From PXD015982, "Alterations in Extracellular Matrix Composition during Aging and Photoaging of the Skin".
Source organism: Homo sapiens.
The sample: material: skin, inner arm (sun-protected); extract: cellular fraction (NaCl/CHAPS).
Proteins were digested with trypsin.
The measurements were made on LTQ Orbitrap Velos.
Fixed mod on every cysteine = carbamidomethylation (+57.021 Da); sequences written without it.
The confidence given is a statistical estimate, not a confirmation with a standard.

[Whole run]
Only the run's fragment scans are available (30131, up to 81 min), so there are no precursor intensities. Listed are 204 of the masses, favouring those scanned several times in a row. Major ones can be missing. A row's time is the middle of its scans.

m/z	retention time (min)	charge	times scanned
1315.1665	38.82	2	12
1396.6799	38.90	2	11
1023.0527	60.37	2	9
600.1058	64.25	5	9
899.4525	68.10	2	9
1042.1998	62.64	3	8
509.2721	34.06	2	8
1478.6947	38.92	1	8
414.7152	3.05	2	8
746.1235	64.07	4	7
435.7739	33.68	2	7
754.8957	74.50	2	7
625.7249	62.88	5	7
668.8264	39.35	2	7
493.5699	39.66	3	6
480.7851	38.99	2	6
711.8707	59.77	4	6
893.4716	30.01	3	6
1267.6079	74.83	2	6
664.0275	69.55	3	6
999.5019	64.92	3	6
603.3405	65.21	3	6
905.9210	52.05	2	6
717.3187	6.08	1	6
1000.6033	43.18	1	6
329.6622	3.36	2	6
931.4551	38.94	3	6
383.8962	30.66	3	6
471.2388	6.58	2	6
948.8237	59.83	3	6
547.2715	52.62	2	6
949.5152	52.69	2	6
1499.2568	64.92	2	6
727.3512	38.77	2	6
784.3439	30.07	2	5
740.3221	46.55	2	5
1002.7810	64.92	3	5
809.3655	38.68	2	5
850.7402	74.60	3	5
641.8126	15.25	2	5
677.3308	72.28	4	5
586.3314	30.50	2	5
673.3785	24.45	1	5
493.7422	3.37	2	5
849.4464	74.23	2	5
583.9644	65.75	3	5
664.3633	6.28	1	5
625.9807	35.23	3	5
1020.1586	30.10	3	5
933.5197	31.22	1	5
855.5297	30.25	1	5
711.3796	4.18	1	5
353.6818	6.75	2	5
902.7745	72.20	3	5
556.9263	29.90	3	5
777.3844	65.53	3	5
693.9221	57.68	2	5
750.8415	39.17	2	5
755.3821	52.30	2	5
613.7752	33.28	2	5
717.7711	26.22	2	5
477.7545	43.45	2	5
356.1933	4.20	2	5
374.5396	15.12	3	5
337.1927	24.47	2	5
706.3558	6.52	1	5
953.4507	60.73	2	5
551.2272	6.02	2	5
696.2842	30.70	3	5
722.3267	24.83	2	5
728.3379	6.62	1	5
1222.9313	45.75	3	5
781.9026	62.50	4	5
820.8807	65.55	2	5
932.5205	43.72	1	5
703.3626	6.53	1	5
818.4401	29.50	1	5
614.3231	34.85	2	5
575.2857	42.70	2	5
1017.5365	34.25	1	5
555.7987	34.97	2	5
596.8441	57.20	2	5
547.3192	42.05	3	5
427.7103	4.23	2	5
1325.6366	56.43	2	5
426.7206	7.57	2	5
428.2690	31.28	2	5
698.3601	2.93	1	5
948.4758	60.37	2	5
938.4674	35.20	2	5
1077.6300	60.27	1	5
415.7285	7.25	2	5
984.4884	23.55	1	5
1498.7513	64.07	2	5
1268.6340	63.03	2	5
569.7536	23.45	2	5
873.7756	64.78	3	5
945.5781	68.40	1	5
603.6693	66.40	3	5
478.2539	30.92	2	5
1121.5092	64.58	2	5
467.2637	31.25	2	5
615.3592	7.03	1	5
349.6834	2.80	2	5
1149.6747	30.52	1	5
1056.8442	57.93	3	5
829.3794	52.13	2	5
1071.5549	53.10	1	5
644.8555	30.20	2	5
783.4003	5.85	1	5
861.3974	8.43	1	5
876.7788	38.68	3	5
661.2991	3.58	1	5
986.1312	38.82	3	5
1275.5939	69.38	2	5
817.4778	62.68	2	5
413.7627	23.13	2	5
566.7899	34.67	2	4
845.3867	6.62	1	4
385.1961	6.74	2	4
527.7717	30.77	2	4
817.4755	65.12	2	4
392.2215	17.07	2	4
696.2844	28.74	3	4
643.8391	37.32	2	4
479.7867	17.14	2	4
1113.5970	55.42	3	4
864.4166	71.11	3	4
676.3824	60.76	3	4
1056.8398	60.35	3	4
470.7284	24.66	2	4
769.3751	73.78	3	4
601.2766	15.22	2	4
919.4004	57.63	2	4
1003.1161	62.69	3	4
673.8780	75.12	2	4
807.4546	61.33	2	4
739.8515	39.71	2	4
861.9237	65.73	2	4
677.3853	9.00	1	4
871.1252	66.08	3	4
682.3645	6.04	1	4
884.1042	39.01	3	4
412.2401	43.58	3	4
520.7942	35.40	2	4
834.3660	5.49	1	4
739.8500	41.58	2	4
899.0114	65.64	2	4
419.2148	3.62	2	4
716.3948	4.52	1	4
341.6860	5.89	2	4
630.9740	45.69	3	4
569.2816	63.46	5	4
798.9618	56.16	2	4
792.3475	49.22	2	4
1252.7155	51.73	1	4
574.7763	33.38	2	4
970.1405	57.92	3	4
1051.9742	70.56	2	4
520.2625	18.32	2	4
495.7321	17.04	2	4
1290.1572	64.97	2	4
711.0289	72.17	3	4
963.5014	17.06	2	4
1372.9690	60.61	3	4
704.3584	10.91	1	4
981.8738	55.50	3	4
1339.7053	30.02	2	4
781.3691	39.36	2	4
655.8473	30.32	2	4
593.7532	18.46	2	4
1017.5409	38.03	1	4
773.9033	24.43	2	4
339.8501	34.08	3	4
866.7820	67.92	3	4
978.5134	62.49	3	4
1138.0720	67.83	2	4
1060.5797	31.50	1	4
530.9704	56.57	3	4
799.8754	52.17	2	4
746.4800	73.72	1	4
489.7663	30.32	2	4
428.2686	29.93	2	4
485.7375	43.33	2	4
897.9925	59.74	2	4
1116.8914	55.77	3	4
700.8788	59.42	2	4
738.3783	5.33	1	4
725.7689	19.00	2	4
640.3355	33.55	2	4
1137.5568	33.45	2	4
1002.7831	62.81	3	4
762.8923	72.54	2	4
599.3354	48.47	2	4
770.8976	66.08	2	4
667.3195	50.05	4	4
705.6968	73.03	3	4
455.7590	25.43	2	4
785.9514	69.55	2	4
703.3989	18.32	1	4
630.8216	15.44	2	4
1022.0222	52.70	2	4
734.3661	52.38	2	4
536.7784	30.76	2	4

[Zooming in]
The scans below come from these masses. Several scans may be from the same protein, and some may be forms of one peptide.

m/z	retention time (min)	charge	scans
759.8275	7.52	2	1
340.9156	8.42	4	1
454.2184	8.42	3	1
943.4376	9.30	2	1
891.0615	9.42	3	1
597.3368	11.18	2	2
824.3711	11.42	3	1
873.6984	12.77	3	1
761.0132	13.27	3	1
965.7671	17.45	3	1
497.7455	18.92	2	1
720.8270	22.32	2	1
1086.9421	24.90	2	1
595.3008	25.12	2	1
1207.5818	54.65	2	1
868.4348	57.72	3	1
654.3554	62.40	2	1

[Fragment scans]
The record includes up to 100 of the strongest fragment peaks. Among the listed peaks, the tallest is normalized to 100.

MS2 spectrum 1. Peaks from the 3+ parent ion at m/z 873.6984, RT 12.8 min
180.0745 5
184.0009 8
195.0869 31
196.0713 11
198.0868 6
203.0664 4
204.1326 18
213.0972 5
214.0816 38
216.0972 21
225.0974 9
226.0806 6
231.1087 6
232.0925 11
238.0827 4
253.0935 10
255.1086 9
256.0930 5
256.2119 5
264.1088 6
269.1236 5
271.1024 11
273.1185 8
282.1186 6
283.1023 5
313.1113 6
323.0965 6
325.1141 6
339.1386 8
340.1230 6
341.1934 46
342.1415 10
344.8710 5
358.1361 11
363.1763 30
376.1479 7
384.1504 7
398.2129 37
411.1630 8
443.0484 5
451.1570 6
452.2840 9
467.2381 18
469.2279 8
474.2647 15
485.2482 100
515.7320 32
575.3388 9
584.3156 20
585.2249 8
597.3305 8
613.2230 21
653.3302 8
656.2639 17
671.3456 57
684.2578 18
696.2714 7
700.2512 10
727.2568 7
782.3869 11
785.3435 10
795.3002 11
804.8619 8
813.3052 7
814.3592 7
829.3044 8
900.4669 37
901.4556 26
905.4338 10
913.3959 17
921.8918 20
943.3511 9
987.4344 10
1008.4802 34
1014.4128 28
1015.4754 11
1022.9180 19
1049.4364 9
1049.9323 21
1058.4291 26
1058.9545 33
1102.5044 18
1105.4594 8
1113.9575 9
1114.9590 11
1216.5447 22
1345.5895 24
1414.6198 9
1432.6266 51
Annotation:
m/z 204.1326: y2
m/z 341.1934: y3
m/z 398.2129: y4
m/z 485.2482: y5
m/z 584.3156: y6
m/z 671.3456: y7
m/z 900.4669: y9
m/z 1015.4754: y10
m/z 1102.5044: y11
m/z 1216.5447: y12
m/z 1345.5895: y13
m/z 1432.6266: y14
m/z 785.3435: y15^2+
m/z 921.8918: y18^2+
m/z 1022.9180: y20^2+
m/z 1058.4291: y21^2+
m/z 232.0925: b3
m/z 376.1479: b5
m/z 467.2381: y5-18
m/z 653.3302: y7-18
m/z 782.3869: y8-17
m/z 1414.6198: y14-18
m/z 804.8619: y16-18^2+
m/z 913.3959: y18-17^2+
m/z 1014.4128: y20-17^2+
m/z 1049.4364: y21-18^2+
m/z 1049.9323: y21-17^2+
m/z 1113.9575: y22-17^2+
m/z 214.0816: b3-18
m/z 271.1024: b4-18
m/z 358.1361: b5-18
m/z 585.2249: b13-18^2+
m/z 195.0869: int. GH
m/z 198.0868: int. SQ-18
m/z 203.0664: int. SD
m/z 216.0972: int. SQ
m/z 225.0974: int. HS
m/z 255.1086: int. GSQ-18
m/z 264.1088: int. GHS-18
m/z 273.1185: int. GSQ
m/z 282.1186: int. GHS
m/z 339.1386: int. SGHG
m/z 411.1630: int. SEGH
Best match: GSSGSQASDSEGHSENSDTQSVSGHGK
Estimated probability: 0.99
Other candidates: none close

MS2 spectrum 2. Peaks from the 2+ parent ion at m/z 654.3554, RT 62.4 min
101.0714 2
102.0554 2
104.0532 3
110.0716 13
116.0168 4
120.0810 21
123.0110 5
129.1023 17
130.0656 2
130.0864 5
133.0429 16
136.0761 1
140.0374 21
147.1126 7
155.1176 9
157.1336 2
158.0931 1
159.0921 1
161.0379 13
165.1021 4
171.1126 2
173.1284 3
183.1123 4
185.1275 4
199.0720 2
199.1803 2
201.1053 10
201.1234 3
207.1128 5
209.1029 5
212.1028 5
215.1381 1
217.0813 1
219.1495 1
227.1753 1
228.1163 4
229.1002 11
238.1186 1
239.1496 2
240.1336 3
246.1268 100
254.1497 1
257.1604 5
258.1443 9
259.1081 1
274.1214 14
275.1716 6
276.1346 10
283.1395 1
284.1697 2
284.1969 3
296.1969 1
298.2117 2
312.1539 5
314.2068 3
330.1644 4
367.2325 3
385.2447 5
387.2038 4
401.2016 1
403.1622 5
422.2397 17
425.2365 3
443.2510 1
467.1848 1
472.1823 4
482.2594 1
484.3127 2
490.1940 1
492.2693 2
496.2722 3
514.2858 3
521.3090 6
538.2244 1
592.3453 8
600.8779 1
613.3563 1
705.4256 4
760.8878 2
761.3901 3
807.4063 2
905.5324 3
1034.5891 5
Annotation:
m/z 147.1126: y1
m/z 275.1716: y2
m/z 422.2397: y3
m/z 521.3090: y4
m/z 592.3453: y5
m/z 705.4256: y6
m/z 905.5324: y8
m/z 1034.5891: y9
m/z 274.1214: b2
m/z 403.1622: b3
m/z 490.1940: b4
m/z 129.1023: y1-18
m/z 130.0864: y1-17
m/z 257.1604: y2-18
m/z 258.1443: y2-17
m/z 472.1823: b4-18
m/z 133.0429: a1
m/z 246.1268: a2
m/z 157.1336: int. IA-28
m/z 171.1126: int. AV
m/z 173.1284: int. SL-28
m/z 183.1123: int. SL-18
m/z 185.1275: int. IA
m/z 199.0720: int. ES-18
m/z 199.1803: int. LI-28
m/z 201.1234: int. SL
m/z 217.0813: int. ES
m/z 227.1753: int. LI
m/z 276.1346: int. FQ
m/z 284.1969: int. IAV
m/z 296.1969: int. SLI-18
m/z 298.2117: int. LIA
m/z 312.1539: int. IES-18
m/z 314.2068: int. SLI
m/z 330.1644: int. IES
m/z 385.2447: int. SLIA
m/z 443.2510: int. IESL
m/z 101.0714: Q immonium
m/z 102.0554: E immonium
m/z 120.0810: F immonium
Best match: CIESLIAVFQK
Estimated probability: 0.99
Other candidates: none close

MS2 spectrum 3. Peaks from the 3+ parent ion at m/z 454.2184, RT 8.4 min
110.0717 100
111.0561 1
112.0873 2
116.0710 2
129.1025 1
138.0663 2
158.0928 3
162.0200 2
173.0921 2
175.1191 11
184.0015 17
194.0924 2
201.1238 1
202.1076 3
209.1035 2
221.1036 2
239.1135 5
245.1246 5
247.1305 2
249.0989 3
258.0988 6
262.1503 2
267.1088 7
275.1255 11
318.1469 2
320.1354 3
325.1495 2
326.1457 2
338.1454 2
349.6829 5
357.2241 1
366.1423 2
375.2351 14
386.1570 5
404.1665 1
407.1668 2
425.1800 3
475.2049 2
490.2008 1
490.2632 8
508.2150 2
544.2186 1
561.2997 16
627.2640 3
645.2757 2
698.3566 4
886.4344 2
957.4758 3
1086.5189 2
Annotation:
m/z 175.1191: y1
m/z 262.1503: y2
m/z 375.2351: y3
m/z 490.2632: y4
m/z 561.2997: y5
m/z 698.3566: y6
m/z 349.6829: y6^2+
m/z 886.4344: y8
m/z 957.4758: y9
m/z 1086.5189: y10
m/z 275.1255: b2
m/z 138.0663: b2^2+
m/z 404.1665: b3
m/z 475.2049: b4
m/z 158.0928: y1-17
m/z 245.1246: y2-17
m/z 357.2241: y3-18
m/z 386.1570: b3-18
m/z 645.2757: b6-18
m/z 247.1305: a2
m/z 201.1238: int. IS
m/z 209.1035: int. HA
m/z 221.1036: int. TH-18
m/z 239.1135: int. TH
m/z 249.0989: int. HE-18
m/z 267.1088: int. HE
m/z 320.1354: int. HEA-18
m/z 326.1457: int. STH
m/z 338.1454: int. HEA
m/z 425.1800: int. HEAS
m/z 110.0717: H immonium
m/z 112.0873: R-17 immonium
Best match: HHEASTHADISR
Estimated probability: 0.99
Other candidates: none close

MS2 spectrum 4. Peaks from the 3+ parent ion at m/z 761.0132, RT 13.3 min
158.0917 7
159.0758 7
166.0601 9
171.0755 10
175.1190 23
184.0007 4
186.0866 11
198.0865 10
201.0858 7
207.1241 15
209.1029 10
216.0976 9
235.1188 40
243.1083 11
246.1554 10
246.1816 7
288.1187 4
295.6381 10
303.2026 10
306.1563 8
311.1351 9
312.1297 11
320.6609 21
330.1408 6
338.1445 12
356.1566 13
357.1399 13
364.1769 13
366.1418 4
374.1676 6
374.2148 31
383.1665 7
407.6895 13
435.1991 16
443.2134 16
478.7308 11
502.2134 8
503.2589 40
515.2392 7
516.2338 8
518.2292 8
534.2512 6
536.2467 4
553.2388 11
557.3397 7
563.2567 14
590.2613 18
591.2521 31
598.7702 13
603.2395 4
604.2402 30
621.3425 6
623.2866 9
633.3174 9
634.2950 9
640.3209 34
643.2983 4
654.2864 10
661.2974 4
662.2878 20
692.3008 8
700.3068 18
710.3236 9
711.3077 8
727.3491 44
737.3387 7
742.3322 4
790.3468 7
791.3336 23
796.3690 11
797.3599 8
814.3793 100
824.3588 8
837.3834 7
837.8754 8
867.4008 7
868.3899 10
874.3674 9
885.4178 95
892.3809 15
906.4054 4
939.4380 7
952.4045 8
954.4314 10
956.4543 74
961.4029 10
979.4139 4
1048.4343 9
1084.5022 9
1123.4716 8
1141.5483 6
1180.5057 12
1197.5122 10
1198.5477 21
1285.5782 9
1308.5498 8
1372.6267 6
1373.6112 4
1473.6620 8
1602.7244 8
Annotation:
m/z 175.1190: y1
m/z 246.1554: y2
m/z 374.2148: y3
m/z 503.2589: y4
m/z 640.3209: y5
m/z 320.6609: y5^2+
m/z 727.3491: y6
m/z 364.1769: y6^2+
m/z 814.3793: y7
m/z 407.6895: y7^2+
m/z 885.4178: y8
m/z 443.2134: y8^2+
m/z 956.4543: y9
m/z 478.7308: y9^2+
m/z 1084.5022: y10
m/z 1141.5483: y11
m/z 1198.5477: y12
m/z 1285.5782: y13
m/z 643.2983: y13^2+
m/z 1372.6267: y14
m/z 1473.6620: y15
m/z 737.3387: y15^2+
m/z 1602.7244: y16
m/z 837.3834: y17^2+
m/z 954.4314: y19^2+
m/z 216.0976: b2
m/z 374.1676: b4
m/z 1197.5122: b13
m/z 158.0917: y1-17
m/z 623.2866: y5-17
m/z 710.3236: y6-17
m/z 796.3690: y7-18
m/z 797.3599: y7-17
m/z 867.4008: y8-18
m/z 868.3899: y8-17
m/z 939.4380: y9-17
m/z 534.2512: y10-17^2+
m/z 634.2950: y13-18^2+
m/z 198.0865: b2-18
m/z 356.1566: b4-18
m/z 357.1399: b4-17
m/z 590.2613: b6-18
m/z 591.2521: b6-17
m/z 295.6381: b6-18^2+
m/z 661.2974: b7-18
m/z 662.2878: b7-17
m/z 790.3468: b8-18
m/z 791.3336: b8-17
m/z 892.3809: b9-17
m/z 979.4139: b10-17
m/z 1123.4716: b12-17
m/z 1308.5498: b14-17
m/z 654.2864: b14-18^2+
m/z 159.0758: int. GT
m/z 186.0866: int. GQ
m/z 201.0858: int. AE
m/z 207.1241: int. PH-28
m/z 209.1029: int. HA
m/z 235.1188: int. PH
m/z 243.1083: int. GGQ
m/z 306.1563: int. PHA
m/z 312.1297: int. SSH
m/z 330.1408: int. SGGQ
m/z 338.1445: int. HAE
m/z 383.1665: int. ASSH
m/z 435.1991: int. PHAE
m/z 536.2467: int. PHAET
Best match: QSGTPHAETSSGGQAASSHEQAR
Estimated probability: 0.99
Other candidates: none close

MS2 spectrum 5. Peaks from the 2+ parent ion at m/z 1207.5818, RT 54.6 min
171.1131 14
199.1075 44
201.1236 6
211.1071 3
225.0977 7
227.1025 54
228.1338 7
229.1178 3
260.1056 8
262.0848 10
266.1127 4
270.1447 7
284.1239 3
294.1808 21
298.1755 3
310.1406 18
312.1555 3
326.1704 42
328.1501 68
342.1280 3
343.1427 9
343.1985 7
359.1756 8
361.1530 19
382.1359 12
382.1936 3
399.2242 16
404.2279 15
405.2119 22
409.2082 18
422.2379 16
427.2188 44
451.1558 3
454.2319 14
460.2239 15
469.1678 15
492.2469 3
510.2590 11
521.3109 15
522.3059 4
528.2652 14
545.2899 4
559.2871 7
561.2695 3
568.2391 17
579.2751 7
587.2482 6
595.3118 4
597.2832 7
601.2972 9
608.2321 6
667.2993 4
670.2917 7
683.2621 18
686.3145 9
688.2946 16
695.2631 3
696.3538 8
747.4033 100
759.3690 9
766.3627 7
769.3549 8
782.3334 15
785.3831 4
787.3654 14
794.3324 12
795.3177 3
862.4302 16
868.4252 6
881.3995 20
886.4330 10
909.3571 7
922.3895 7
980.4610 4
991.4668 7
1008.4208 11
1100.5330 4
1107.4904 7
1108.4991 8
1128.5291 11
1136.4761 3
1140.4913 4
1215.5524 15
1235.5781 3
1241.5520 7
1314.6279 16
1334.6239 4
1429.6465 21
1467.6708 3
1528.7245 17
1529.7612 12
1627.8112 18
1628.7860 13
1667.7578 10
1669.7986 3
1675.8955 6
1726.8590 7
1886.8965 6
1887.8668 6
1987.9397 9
Annotation:
m/z 294.1808: y2
m/z 422.2379: y3
m/z 521.3109: y4
m/z 747.4033: y6
m/z 862.4302: y7
m/z 991.4668: y8
m/z 1128.5291: y9
m/z 1215.5524: y10
m/z 1314.6279: y11
m/z 1429.6465: y12
m/z 1528.7245: y13
m/z 1726.8590: y15
m/z 1886.8965: y16
m/z 1987.9397: y17
m/z 199.1075: b2
m/z 328.1501: b3
m/z 427.2188: b4
m/z 528.2652: b5
m/z 688.2946: b6
m/z 787.3654: b7
m/z 886.4330: b8
m/z 1100.5330: b10
m/z 1667.7578: b15
m/z 404.2279: y3-18
m/z 405.2119: y3-17
m/z 310.1406: b3-18
m/z 409.2082: b4-18
m/z 510.2590: b5-18
m/z 670.2917: b6-18
m/z 769.3549: b7-18
m/z 868.4252: b8-18
m/z 171.1131: a2
m/z 399.2242: a4
m/z 759.3690: a7
m/z 201.1236: int. VT
m/z 211.1071: int. EV-18
m/z 225.0977: int. SH
m/z 227.1025: int. PE
m/z 228.1338: int. VQ
m/z 229.1178: int. EV
m/z 260.1056: int. CV
m/z 262.0848: int. TC
m/z 326.1704: int. PEV
m/z 342.1280: int. EDP
m/z 343.1427: int. VTC-18
m/z 359.1756: int. CVV
m/z 361.1530: int. VTC
m/z 382.1359: int. HED
m/z 454.2319: int. PEVQ
m/z 460.2239: int. VTCV
m/z 469.1678: int. SHED
m/z 587.2482: int. PEVTC
m/z 601.2972: int. PEVQF
m/z 686.3145: int. PEVTCV
Best match: TPEVTCVVVDVSHEDPEVQFK
Estimated probability: 0.99
Other candidates: none close

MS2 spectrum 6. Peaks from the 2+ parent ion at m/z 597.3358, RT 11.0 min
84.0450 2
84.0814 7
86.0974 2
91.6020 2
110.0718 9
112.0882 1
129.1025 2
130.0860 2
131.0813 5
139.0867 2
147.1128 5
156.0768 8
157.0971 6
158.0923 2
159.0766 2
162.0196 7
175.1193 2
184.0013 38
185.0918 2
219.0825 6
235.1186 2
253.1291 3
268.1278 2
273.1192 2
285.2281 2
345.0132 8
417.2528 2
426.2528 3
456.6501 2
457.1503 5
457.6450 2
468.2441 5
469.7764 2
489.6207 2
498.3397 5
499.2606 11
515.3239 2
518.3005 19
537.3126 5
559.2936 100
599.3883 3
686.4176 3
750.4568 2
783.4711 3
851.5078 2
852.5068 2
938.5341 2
Annotation: nothing assigned
Best match: not identified

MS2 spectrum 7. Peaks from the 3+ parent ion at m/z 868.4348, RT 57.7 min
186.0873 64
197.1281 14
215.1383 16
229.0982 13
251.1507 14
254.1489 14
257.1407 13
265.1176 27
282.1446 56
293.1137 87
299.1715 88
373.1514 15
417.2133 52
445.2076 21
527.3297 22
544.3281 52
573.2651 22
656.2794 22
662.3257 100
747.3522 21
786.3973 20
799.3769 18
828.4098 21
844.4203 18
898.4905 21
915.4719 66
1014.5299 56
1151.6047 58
Annotation:
m/z 544.3281: y4
m/z 844.4203: y7
m/z 915.4719: y8
m/z 1014.5299: y9
m/z 1151.6047: y10
m/z 186.0873: b2
m/z 299.1715: b3
m/z 282.1446: b3-17
m/z 445.2076: b4-17
m/z 573.2651: b5-18
m/z 251.1507: int. LH
m/z 265.1176: int. YE-28
m/z 293.1137: int. YE
Best match: QGLYELSASNFELHVAQGDHFIK
Estimated probability: 0.90
Other candidates: none close

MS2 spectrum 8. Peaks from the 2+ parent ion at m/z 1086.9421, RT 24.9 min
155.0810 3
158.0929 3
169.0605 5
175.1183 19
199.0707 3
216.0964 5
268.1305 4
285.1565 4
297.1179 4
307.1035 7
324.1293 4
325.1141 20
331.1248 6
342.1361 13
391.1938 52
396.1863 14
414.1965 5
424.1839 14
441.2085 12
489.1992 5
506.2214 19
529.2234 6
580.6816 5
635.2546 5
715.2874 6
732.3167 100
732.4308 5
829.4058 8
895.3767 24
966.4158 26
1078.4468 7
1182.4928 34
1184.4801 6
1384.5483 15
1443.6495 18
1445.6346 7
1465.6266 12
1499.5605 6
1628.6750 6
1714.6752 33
Annotation:
m/z 175.1183: y1
m/z 391.1938: y3
m/z 506.2214: y4
m/z 635.2546: y5
m/z 732.3167: y6
m/z 895.3767: y7
m/z 966.4158: y8
m/z 1182.4928: y10
m/z 1384.5483: y12
m/z 1499.5605: y13
m/z 1714.6752: y15
m/z 489.1992: y4-17
m/z 715.2874: y6-17
m/z 169.0605: b2-17
m/z 342.1361: b4-18
m/z 441.2085: b5-18
m/z 529.2234: b6-17
m/z 158.0929: a2
m/z 216.0964: int. SQ
m/z 331.1248: int. SQD
Best match: QGSSVSQDSDSEAYPEDSER
Estimated probability: 0.99
Other candidates: none close

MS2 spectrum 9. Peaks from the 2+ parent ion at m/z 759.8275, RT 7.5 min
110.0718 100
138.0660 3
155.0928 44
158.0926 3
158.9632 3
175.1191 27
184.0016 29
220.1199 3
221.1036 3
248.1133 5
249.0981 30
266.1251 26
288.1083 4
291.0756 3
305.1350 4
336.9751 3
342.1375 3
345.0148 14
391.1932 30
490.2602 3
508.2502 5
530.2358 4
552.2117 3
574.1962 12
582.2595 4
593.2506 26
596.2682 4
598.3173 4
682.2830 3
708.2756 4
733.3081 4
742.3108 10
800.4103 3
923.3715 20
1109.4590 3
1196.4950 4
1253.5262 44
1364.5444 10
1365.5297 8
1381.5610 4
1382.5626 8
Annotation:
m/z 175.1191: y1
m/z 391.1932: y3
m/z 593.2506: y5
m/z 708.2756: y6
m/z 923.3715: y8
m/z 1109.4590: y10
m/z 1196.4950: y11
m/z 1253.5262: y12
m/z 1381.5610: y13
m/z 266.1251: b2
m/z 596.2682: b6
m/z 158.0926: y1-17
m/z 1364.5444: y13-17
m/z 682.2830: y13-18^2+
m/z 248.1133: b2-18
m/z 249.0981: b2-17
m/z 305.1350: b3-18
m/z 110.0718: H immonium
Best match: HQGSSVSQDSDSER
Estimated probability: 0.99
Other candidates: none close

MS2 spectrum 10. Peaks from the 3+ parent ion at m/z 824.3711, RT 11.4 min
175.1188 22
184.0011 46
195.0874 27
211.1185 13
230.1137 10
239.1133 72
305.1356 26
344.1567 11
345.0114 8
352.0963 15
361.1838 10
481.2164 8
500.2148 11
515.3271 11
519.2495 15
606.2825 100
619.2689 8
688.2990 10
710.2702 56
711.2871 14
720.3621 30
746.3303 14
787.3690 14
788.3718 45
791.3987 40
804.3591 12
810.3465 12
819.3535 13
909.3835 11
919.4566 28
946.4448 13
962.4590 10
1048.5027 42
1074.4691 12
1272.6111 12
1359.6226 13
Annotation:
m/z 175.1188: y1
m/z 361.1838: y3
m/z 519.2495: y5
m/z 606.2825: y6
m/z 239.1133: b2
m/z 481.2164: b4
m/z 819.3535: b16^2+
m/z 344.1567: y3-17
m/z 909.3835: b9-18
m/z 810.3465: b16-18^2+
m/z 211.1185: a2
m/z 230.1137: int. AAS
Best match: HTQNSSSGQAASSHEQARSSAGER picked at isotope +1
Estimated probability: 0.60
Other candidates: HTQNSSSGQAASSHEQ[Deamidated]ARSSAGER (prob. 0.25)
A deamidated peptide is hard to tell from a heavier isotope of the unmodified one.

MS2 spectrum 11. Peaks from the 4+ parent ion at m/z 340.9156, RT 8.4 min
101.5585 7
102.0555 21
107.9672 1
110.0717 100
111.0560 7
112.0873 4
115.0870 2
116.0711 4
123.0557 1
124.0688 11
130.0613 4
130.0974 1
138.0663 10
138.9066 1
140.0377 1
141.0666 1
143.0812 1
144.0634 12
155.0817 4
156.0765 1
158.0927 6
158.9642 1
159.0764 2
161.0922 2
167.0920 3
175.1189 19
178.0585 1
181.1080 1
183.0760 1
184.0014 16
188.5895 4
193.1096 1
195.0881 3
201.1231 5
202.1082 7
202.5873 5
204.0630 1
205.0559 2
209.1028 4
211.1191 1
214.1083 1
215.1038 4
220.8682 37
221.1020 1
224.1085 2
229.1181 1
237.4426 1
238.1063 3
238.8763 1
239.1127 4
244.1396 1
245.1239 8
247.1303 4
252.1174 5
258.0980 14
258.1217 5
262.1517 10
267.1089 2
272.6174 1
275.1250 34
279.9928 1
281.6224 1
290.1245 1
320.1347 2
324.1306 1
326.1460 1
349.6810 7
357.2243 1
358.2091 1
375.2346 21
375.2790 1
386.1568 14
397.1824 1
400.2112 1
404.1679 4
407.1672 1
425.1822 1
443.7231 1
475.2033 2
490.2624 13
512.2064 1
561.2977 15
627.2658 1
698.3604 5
Same neutral mass as scan 3, in a different charge state and at about the same time. Shared peaks include scan 3's b4, y1, y2, y3, y4, y5, y6 and y6^2+.
Annotation:
m/z 175.1189: y1
m/z 262.1517: y2
m/z 375.2346: y3
m/z 490.2624: y4
m/z 561.2977: y5
m/z 698.3604: y6
m/z 349.6810: y6^2+
m/z 400.2112: y7^2+
m/z 443.7231: y8^2+
m/z 275.1250: b2
m/z 138.0663: b2^2+
m/z 404.1679: b3
m/z 202.5873: b3^2+
m/z 475.2033: b4
m/z 238.1063: b4^2+
m/z 281.6224: b5^2+
m/z 158.0927: y1-17
m/z 244.1396: y2-18
m/z 245.1239: y2-17
m/z 357.2243: y3-18
m/z 358.2091: y3-17
m/z 386.1568: b3-18
m/z 272.6174: b5-18^2+
m/z 247.1303: a2
m/z 141.0666: int. AS-18
m/z 159.0764: int. AS
m/z 181.1080: int. HA-28
m/z 201.1231: int. IS
m/z 209.1028: int. HA
m/z 211.1191: int. TH-28
m/z 221.1020: int. TH-18
m/z 229.1181: int. DI
m/z 239.1127: int. TH
m/z 267.1089: int. HE
m/z 324.1306: int. HAD
m/z 326.1460: int. STH
m/z 397.1824: int. ASTH
m/z 102.0555: E immonium
m/z 110.0717: H immonium
m/z 112.0873: R-17 immonium
Best match: HHEASTHADISR
Estimated probability: 0.99
Other candidates: none close

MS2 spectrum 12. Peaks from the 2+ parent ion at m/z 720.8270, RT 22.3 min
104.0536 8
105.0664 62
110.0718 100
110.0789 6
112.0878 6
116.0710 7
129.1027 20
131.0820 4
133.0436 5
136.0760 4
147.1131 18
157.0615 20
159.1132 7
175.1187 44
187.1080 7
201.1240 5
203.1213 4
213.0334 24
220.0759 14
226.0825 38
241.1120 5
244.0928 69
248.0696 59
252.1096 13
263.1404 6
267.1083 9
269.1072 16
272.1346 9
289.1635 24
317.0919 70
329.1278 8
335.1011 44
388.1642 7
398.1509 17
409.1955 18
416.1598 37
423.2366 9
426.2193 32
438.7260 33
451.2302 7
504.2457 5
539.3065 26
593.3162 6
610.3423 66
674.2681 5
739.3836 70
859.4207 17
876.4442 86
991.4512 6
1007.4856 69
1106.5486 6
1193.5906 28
Annotation:
m/z 175.1187: y1
m/z 289.1635: y2
m/z 426.2193: y3
m/z 539.3065: y4
m/z 610.3423: y5
m/z 739.3836: y6
m/z 876.4442: y7
m/z 438.7260: y7^2+
m/z 1007.4856: y8
m/z 504.2457: y8^2+
m/z 1106.5486: y9
m/z 1193.5906: y10
m/z 248.0696: b2
m/z 335.1011: b3
m/z 416.1598: b7^2+
m/z 272.1346: y2-17
m/z 409.1955: y3-17
m/z 593.3162: y5-17
m/z 859.4207: y7-17
m/z 317.0919: b3-18
m/z 220.0759: a2
m/z 159.1132: int. SV-28
m/z 187.1080: int. SV
m/z 241.1120: int. MH-28
m/z 252.1096: int. HN
m/z 267.1083: int. HE
m/z 269.1072: int. MH
m/z 398.1509: int. MHE
m/z 451.2302: int. HEAL
m/z 104.0536: M immonium
m/z 110.0718: H immonium
m/z 112.0878: R-17 immonium
m/z 133.0436: C(cam) immonium
Best match: SCSVMHEALHNR
Estimated probability: 0.99
Other candidates: none close

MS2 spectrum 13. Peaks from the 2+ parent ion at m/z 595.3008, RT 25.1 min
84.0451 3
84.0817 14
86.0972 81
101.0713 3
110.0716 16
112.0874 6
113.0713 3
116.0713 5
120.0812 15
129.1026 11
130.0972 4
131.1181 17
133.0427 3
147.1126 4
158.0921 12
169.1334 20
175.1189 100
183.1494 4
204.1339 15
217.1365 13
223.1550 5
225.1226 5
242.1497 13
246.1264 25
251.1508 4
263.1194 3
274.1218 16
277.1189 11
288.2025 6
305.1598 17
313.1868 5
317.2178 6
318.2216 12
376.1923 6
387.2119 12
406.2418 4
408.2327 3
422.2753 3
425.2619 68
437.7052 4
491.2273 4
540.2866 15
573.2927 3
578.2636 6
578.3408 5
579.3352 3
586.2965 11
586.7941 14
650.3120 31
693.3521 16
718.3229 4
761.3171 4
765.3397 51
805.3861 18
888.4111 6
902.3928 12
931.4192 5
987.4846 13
Annotation:
m/z 175.1189: y1
m/z 288.2025: y2
m/z 425.2619: y3
m/z 540.2866: y4
m/z 650.3120: b5
m/z 765.3397: b6
m/z 902.3928: b7
m/z 158.0921: y1-17
m/z 408.2327: y3-17
m/z 586.2965: precursor-18^2+
m/z 223.1550: int. HL-28
m/z 246.1264: int. CI-28
m/z 251.1508: int. HL
m/z 274.1218: int. CI
m/z 86.0972: L/I immonium
m/z 110.0716: H immonium
m/z 112.0874: R-17 immonium
m/z 133.0427: C(cam) immonium
m/z 586.7941: precursor-18^2+ M+1
Best match: YGCIRDHLR
Estimated probability: 0.85
Other candidates: none close

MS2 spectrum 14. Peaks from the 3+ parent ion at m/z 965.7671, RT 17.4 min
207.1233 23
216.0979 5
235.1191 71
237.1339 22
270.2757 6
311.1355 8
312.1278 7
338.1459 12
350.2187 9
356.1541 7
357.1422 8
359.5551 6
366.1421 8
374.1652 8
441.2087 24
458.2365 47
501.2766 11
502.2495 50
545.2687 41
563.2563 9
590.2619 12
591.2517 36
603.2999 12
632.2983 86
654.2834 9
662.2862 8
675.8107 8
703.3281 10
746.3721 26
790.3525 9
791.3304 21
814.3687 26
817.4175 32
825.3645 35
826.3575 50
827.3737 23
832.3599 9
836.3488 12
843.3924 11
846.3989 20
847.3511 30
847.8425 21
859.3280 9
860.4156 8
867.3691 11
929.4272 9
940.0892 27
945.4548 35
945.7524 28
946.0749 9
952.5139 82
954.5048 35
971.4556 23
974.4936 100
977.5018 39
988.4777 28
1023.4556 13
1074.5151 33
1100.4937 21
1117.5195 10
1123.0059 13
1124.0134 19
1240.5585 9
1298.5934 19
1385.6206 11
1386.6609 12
Annotation:
m/z 458.2365: y4
m/z 545.2687: y5
m/z 632.2983: y6
m/z 860.4156: y8
m/z 988.4777: y9
m/z 1117.5195: y10
m/z 216.0979: b2
m/z 374.1652: b4
m/z 441.2087: y4-17
m/z 843.3924: y8-17
m/z 971.4556: y9-17
m/z 1100.4937: y10-17
m/z 356.1541: b4-18
m/z 357.1422: b4-17
m/z 590.2619: b6-18
m/z 591.2517: b6-17
m/z 662.2862: b7-17
m/z 790.3525: b8-18
m/z 791.3304: b8-17
m/z 654.2834: b14-18^2+
m/z 312.1278: int. SSH
m/z 338.1459: int. HAE
Best match: QSGTPHAETSSGGQAASSHEQAR[Deamidated]SSPGER
Estimated probability: 0.40
Other candidates: none close

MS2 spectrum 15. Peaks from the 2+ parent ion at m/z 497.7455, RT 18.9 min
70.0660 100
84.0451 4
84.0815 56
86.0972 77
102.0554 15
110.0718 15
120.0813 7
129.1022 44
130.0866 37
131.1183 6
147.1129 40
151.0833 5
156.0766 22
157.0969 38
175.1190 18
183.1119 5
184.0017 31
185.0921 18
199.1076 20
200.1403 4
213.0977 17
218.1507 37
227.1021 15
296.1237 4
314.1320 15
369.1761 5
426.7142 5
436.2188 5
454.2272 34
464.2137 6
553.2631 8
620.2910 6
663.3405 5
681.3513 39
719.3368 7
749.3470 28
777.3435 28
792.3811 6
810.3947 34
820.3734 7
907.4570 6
Annotation:
m/z 147.1129: y1
m/z 218.1507: y2
m/z 369.1761: y3
m/z 681.3513: y6
m/z 810.3947: y7
m/z 907.4570: y8
m/z 454.2272: y8^2+
m/z 185.0921: b2
m/z 314.1320: b3
m/z 777.3435: b7
m/z 129.1022: y1-18
m/z 130.0866: y1-17
m/z 200.1403: y2-18
m/z 663.3405: y6-18
m/z 792.3811: y7-18
m/z 296.1237: b3-18
m/z 157.0969: a2
m/z 749.3470: a7
m/z 199.1076: int. PE-28
m/z 227.1021: int. PE
m/z 464.2137: int. LQAE[Cation:Na]
m/z 70.0660: P immonium
m/z 84.0451: E-18 immonium
m/z 84.0815: K-17 immonium
m/z 86.0972: L/I immonium
m/z 102.0554: E immonium
Best match: SPELQAEAK + a sodium ion in place of a proton (+21.982 Da) (site open)
Estimated probability: 0.90
Other candidates: none close

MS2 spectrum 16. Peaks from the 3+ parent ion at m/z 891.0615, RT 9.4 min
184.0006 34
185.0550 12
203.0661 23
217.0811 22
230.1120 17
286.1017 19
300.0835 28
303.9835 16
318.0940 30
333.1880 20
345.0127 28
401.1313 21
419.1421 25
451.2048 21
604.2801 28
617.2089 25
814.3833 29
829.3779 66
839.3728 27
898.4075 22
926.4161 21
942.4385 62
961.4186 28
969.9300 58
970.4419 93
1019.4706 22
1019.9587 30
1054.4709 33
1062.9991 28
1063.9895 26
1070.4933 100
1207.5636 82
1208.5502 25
Annotation:
m/z 333.1880: y3
m/z 814.3833: y7
m/z 942.4385: y8
m/z 1070.4933: y9
m/z 1207.5636: y10
m/z 604.2801: y10^2+
m/z 829.3779: y15^2+
m/z 926.4161: y17^2+
m/z 969.9300: y18^2+
m/z 1019.4706: y19^2+
m/z 1062.9991: y20^2+
m/z 203.0661: b2
m/z 318.0940: b3
m/z 419.1421: b4
m/z 961.4186: y18-17^2+
m/z 1054.4709: y20-17^2+
m/z 185.0550: b2-18
m/z 300.0835: b3-18
m/z 401.1313: b4-18
m/z 617.2089: b6-17
m/z 217.0811: int. DT
m/z 230.1120: int. TQ
Best match: DSDTQSVSGHGQAGHHQQSHQESAR
Estimated probability: 0.99
Other candidates: none close

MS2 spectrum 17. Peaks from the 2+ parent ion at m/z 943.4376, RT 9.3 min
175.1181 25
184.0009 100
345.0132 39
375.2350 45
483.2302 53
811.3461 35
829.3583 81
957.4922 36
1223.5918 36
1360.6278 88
Annotation:
m/z 175.1181: y1
m/z 375.2350: y3
m/z 957.4922: y9
m/z 1223.5918: y11
m/z 1360.6278: y12
Best match: HSGSRHHEASTHADISR picked at isotope +1
Estimated probability: 0.65
Other candidates: none close

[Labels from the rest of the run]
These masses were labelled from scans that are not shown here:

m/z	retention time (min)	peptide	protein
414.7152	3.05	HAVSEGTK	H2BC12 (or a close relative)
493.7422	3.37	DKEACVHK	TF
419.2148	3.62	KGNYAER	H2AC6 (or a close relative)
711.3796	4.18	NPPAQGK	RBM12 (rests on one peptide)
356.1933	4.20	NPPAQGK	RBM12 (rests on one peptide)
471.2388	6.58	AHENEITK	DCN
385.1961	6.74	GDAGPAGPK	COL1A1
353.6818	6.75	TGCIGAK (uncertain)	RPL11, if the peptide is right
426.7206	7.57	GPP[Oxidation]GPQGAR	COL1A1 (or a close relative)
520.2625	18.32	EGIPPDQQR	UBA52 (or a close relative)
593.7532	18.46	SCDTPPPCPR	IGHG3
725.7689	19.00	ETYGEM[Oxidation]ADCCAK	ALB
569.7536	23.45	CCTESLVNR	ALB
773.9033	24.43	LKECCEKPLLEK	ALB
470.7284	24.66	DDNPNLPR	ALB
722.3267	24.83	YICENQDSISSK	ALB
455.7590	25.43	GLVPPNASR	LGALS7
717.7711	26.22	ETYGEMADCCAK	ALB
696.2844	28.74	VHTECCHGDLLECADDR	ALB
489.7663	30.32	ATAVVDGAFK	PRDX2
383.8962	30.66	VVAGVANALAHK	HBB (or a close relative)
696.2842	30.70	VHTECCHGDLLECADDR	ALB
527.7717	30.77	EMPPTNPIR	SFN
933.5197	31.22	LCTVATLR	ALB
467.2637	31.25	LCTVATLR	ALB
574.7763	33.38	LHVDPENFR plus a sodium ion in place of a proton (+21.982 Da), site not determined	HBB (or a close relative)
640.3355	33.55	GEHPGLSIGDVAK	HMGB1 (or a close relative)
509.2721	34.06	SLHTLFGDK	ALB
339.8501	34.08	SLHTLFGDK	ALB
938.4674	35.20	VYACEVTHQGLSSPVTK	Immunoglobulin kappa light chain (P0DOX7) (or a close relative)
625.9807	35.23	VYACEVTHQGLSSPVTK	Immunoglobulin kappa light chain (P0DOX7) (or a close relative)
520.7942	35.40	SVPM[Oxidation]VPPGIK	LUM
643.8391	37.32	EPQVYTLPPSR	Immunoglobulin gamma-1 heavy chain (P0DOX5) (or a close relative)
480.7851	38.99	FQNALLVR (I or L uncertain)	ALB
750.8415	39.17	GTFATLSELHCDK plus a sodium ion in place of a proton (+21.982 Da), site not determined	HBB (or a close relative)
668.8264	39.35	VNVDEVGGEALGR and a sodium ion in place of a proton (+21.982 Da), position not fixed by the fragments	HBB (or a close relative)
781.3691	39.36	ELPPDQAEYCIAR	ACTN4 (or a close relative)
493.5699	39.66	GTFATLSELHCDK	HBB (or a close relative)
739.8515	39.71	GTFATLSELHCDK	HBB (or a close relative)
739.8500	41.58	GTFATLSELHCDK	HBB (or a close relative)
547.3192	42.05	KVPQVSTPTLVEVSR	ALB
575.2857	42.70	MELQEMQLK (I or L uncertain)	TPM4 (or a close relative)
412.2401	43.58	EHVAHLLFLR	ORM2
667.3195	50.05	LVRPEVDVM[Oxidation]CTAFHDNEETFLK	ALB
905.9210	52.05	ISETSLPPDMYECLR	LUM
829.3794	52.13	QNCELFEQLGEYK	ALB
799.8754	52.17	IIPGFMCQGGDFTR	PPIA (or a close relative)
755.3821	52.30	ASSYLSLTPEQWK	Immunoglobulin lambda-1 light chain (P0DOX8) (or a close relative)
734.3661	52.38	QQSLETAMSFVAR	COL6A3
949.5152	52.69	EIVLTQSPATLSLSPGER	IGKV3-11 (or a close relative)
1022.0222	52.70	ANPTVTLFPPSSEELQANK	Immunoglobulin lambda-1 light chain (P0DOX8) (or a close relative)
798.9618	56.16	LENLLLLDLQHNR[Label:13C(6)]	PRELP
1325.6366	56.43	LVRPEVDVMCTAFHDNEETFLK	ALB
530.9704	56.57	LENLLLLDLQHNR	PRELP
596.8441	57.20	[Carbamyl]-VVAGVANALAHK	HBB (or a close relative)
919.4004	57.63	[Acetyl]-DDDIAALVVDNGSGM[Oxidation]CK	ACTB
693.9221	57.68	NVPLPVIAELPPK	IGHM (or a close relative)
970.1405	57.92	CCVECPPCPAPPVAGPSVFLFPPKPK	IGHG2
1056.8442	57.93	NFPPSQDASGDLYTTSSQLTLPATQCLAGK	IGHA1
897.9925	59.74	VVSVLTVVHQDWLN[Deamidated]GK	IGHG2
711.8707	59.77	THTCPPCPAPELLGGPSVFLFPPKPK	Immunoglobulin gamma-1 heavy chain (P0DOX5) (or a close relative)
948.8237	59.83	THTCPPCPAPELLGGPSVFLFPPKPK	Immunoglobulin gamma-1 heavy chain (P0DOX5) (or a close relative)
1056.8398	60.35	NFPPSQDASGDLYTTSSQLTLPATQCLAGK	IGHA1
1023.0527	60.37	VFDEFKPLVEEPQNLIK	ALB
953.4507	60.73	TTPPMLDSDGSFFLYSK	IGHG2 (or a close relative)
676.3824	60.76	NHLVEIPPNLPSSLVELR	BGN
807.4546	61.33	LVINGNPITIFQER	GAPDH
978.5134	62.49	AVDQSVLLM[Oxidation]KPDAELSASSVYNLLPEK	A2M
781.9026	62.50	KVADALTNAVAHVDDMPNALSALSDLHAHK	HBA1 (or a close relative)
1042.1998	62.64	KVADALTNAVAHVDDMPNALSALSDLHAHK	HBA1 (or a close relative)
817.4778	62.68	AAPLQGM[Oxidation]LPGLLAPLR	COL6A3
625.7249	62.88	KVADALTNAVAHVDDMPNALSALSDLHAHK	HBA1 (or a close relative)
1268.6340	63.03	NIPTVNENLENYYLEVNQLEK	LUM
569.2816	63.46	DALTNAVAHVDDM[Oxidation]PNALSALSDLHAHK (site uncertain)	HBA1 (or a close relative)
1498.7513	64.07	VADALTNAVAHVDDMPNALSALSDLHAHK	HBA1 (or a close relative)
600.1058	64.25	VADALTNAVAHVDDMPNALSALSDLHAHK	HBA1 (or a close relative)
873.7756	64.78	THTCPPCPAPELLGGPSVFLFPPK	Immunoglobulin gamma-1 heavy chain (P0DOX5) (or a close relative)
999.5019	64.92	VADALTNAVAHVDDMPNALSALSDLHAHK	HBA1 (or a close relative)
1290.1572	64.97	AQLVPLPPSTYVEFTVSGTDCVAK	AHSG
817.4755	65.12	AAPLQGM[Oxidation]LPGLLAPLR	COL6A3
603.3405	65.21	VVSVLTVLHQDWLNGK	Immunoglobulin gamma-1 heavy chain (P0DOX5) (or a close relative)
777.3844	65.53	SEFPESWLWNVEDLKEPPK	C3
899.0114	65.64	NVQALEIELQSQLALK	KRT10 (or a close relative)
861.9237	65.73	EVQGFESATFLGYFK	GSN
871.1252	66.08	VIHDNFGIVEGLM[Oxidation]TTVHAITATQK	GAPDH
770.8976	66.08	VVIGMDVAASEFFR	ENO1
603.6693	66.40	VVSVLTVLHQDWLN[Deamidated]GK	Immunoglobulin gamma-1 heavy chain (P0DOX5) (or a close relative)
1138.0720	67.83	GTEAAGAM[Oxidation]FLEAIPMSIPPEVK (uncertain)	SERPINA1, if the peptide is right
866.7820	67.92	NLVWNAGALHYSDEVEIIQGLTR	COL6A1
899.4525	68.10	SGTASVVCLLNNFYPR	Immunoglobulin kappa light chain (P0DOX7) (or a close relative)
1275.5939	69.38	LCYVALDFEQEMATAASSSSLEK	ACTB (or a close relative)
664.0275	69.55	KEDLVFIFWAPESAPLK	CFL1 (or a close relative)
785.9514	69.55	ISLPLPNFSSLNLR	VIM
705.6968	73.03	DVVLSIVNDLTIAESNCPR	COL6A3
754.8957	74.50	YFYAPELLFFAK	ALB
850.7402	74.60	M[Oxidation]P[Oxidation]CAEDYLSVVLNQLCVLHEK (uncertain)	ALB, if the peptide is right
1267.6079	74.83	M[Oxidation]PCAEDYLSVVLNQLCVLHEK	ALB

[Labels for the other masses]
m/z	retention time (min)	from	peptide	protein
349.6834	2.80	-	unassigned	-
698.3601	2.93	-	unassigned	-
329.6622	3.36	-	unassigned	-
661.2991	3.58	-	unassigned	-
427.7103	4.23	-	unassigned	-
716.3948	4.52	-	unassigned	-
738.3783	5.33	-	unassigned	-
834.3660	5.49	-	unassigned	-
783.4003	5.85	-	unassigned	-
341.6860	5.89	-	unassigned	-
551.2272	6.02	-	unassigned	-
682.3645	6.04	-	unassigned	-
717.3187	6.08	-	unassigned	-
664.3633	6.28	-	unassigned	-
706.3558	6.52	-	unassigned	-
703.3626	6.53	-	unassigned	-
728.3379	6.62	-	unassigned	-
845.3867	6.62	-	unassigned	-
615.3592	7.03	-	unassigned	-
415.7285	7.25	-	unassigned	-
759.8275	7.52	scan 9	HQGSSVSQDSDSER	FLG
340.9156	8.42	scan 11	HHEASTHADISR	FLG
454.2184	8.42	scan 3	HHEASTHADISR	FLG
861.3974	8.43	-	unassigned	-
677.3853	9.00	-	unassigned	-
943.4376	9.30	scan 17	HSGSRHHEASTHADISR picked at isotope +1 (uncertain)	FLG, if the peptide is right
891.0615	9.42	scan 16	DSDTQSVSGHGQAGHHQQSHQESAR	FLG
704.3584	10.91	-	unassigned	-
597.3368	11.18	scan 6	unassigned	-
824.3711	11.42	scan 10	HTQNSSSGQAASSHEQARSSAGER picked at isotope +1 (uncertain)	FLG, if the peptide is right
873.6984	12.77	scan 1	GSSGSQASDSEGHSENSDTQSVSGHGK	FLG
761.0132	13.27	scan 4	QSGTPHAETSSGGQAASSHEQAR	FLG
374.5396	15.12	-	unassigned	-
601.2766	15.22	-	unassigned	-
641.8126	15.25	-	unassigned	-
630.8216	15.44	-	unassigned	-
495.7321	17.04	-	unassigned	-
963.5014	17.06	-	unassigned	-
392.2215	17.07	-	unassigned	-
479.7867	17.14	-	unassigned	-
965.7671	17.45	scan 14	QSGTPHAETSSGGQAASSHEQAR[Deamidated]SSPGER (only a guess)	FLG, if the peptide is right
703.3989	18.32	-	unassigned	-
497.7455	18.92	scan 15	SPELQAEAK + a sodium ion in place of a proton (+21.982 Da) (site open)	APOA2
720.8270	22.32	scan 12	SCSVMHEALHNR	IGHG3
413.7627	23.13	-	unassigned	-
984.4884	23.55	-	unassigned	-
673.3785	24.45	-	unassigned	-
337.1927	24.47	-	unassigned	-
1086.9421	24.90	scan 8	QGSSVSQDSDSEAYPEDSER	FLG
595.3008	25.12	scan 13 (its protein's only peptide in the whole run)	YGCIRDHLR	CUL3 (rests on one peptide)
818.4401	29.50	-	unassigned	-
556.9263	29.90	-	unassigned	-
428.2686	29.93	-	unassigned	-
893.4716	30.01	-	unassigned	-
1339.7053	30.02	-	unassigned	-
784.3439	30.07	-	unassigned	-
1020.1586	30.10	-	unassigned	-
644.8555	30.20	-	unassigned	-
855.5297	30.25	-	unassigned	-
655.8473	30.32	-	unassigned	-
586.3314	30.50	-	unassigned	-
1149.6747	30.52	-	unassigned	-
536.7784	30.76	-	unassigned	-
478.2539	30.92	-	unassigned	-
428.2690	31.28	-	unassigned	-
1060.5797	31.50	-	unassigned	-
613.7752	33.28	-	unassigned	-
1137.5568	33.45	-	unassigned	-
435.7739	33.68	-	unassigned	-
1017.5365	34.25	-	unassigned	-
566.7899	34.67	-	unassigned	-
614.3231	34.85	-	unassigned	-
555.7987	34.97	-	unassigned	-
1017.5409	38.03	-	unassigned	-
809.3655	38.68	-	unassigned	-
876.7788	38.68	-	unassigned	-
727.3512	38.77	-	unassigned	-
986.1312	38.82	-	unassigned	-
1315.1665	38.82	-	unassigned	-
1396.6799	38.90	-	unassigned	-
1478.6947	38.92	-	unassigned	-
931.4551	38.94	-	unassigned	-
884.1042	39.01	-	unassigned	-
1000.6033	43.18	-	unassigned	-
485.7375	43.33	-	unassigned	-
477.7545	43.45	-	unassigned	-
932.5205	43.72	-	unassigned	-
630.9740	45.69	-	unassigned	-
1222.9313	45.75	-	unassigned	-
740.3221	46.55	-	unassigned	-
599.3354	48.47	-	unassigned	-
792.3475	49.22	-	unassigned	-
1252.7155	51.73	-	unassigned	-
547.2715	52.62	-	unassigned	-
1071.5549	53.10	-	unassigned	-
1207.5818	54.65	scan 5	TPEVTCVVVDVSHEDPEVQFK	IGHG3
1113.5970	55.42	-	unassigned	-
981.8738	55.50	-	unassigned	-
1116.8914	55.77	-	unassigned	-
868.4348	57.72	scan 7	QGLYELSASNFELHVAQGDHFIK	TXNDC5
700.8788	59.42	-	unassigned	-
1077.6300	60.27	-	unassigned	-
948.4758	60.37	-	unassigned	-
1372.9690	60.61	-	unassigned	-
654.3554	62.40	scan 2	CIESLIAVFQK	S100A11
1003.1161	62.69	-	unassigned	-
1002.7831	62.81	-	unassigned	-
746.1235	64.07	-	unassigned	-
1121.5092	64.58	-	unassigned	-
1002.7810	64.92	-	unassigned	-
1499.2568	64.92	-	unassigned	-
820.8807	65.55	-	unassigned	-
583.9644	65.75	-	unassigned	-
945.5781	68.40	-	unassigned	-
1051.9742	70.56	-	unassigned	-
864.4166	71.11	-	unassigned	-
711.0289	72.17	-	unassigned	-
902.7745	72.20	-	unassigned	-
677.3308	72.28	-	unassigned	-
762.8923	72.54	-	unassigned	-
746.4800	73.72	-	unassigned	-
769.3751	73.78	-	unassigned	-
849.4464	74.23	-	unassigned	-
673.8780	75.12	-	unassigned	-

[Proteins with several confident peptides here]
- Scans 1, 3, 4, 8, 9, 11 and 16: 6 peptides of Filaggrin (FLG, P20930). These scans cover residues 416-442, 756-780, 1004-1026, 1265-1278, 2858-2869 and 3859-3878 of its 4061 residues. Scans 10, 14 and 17 may belong here too.
- Scans 5 and 12: 2 peptides of Immunoglobulin heavy constant gamma 3 (IGHG3, P01860). These scans cover residues 186-206 and 354-365 of its 446 residues.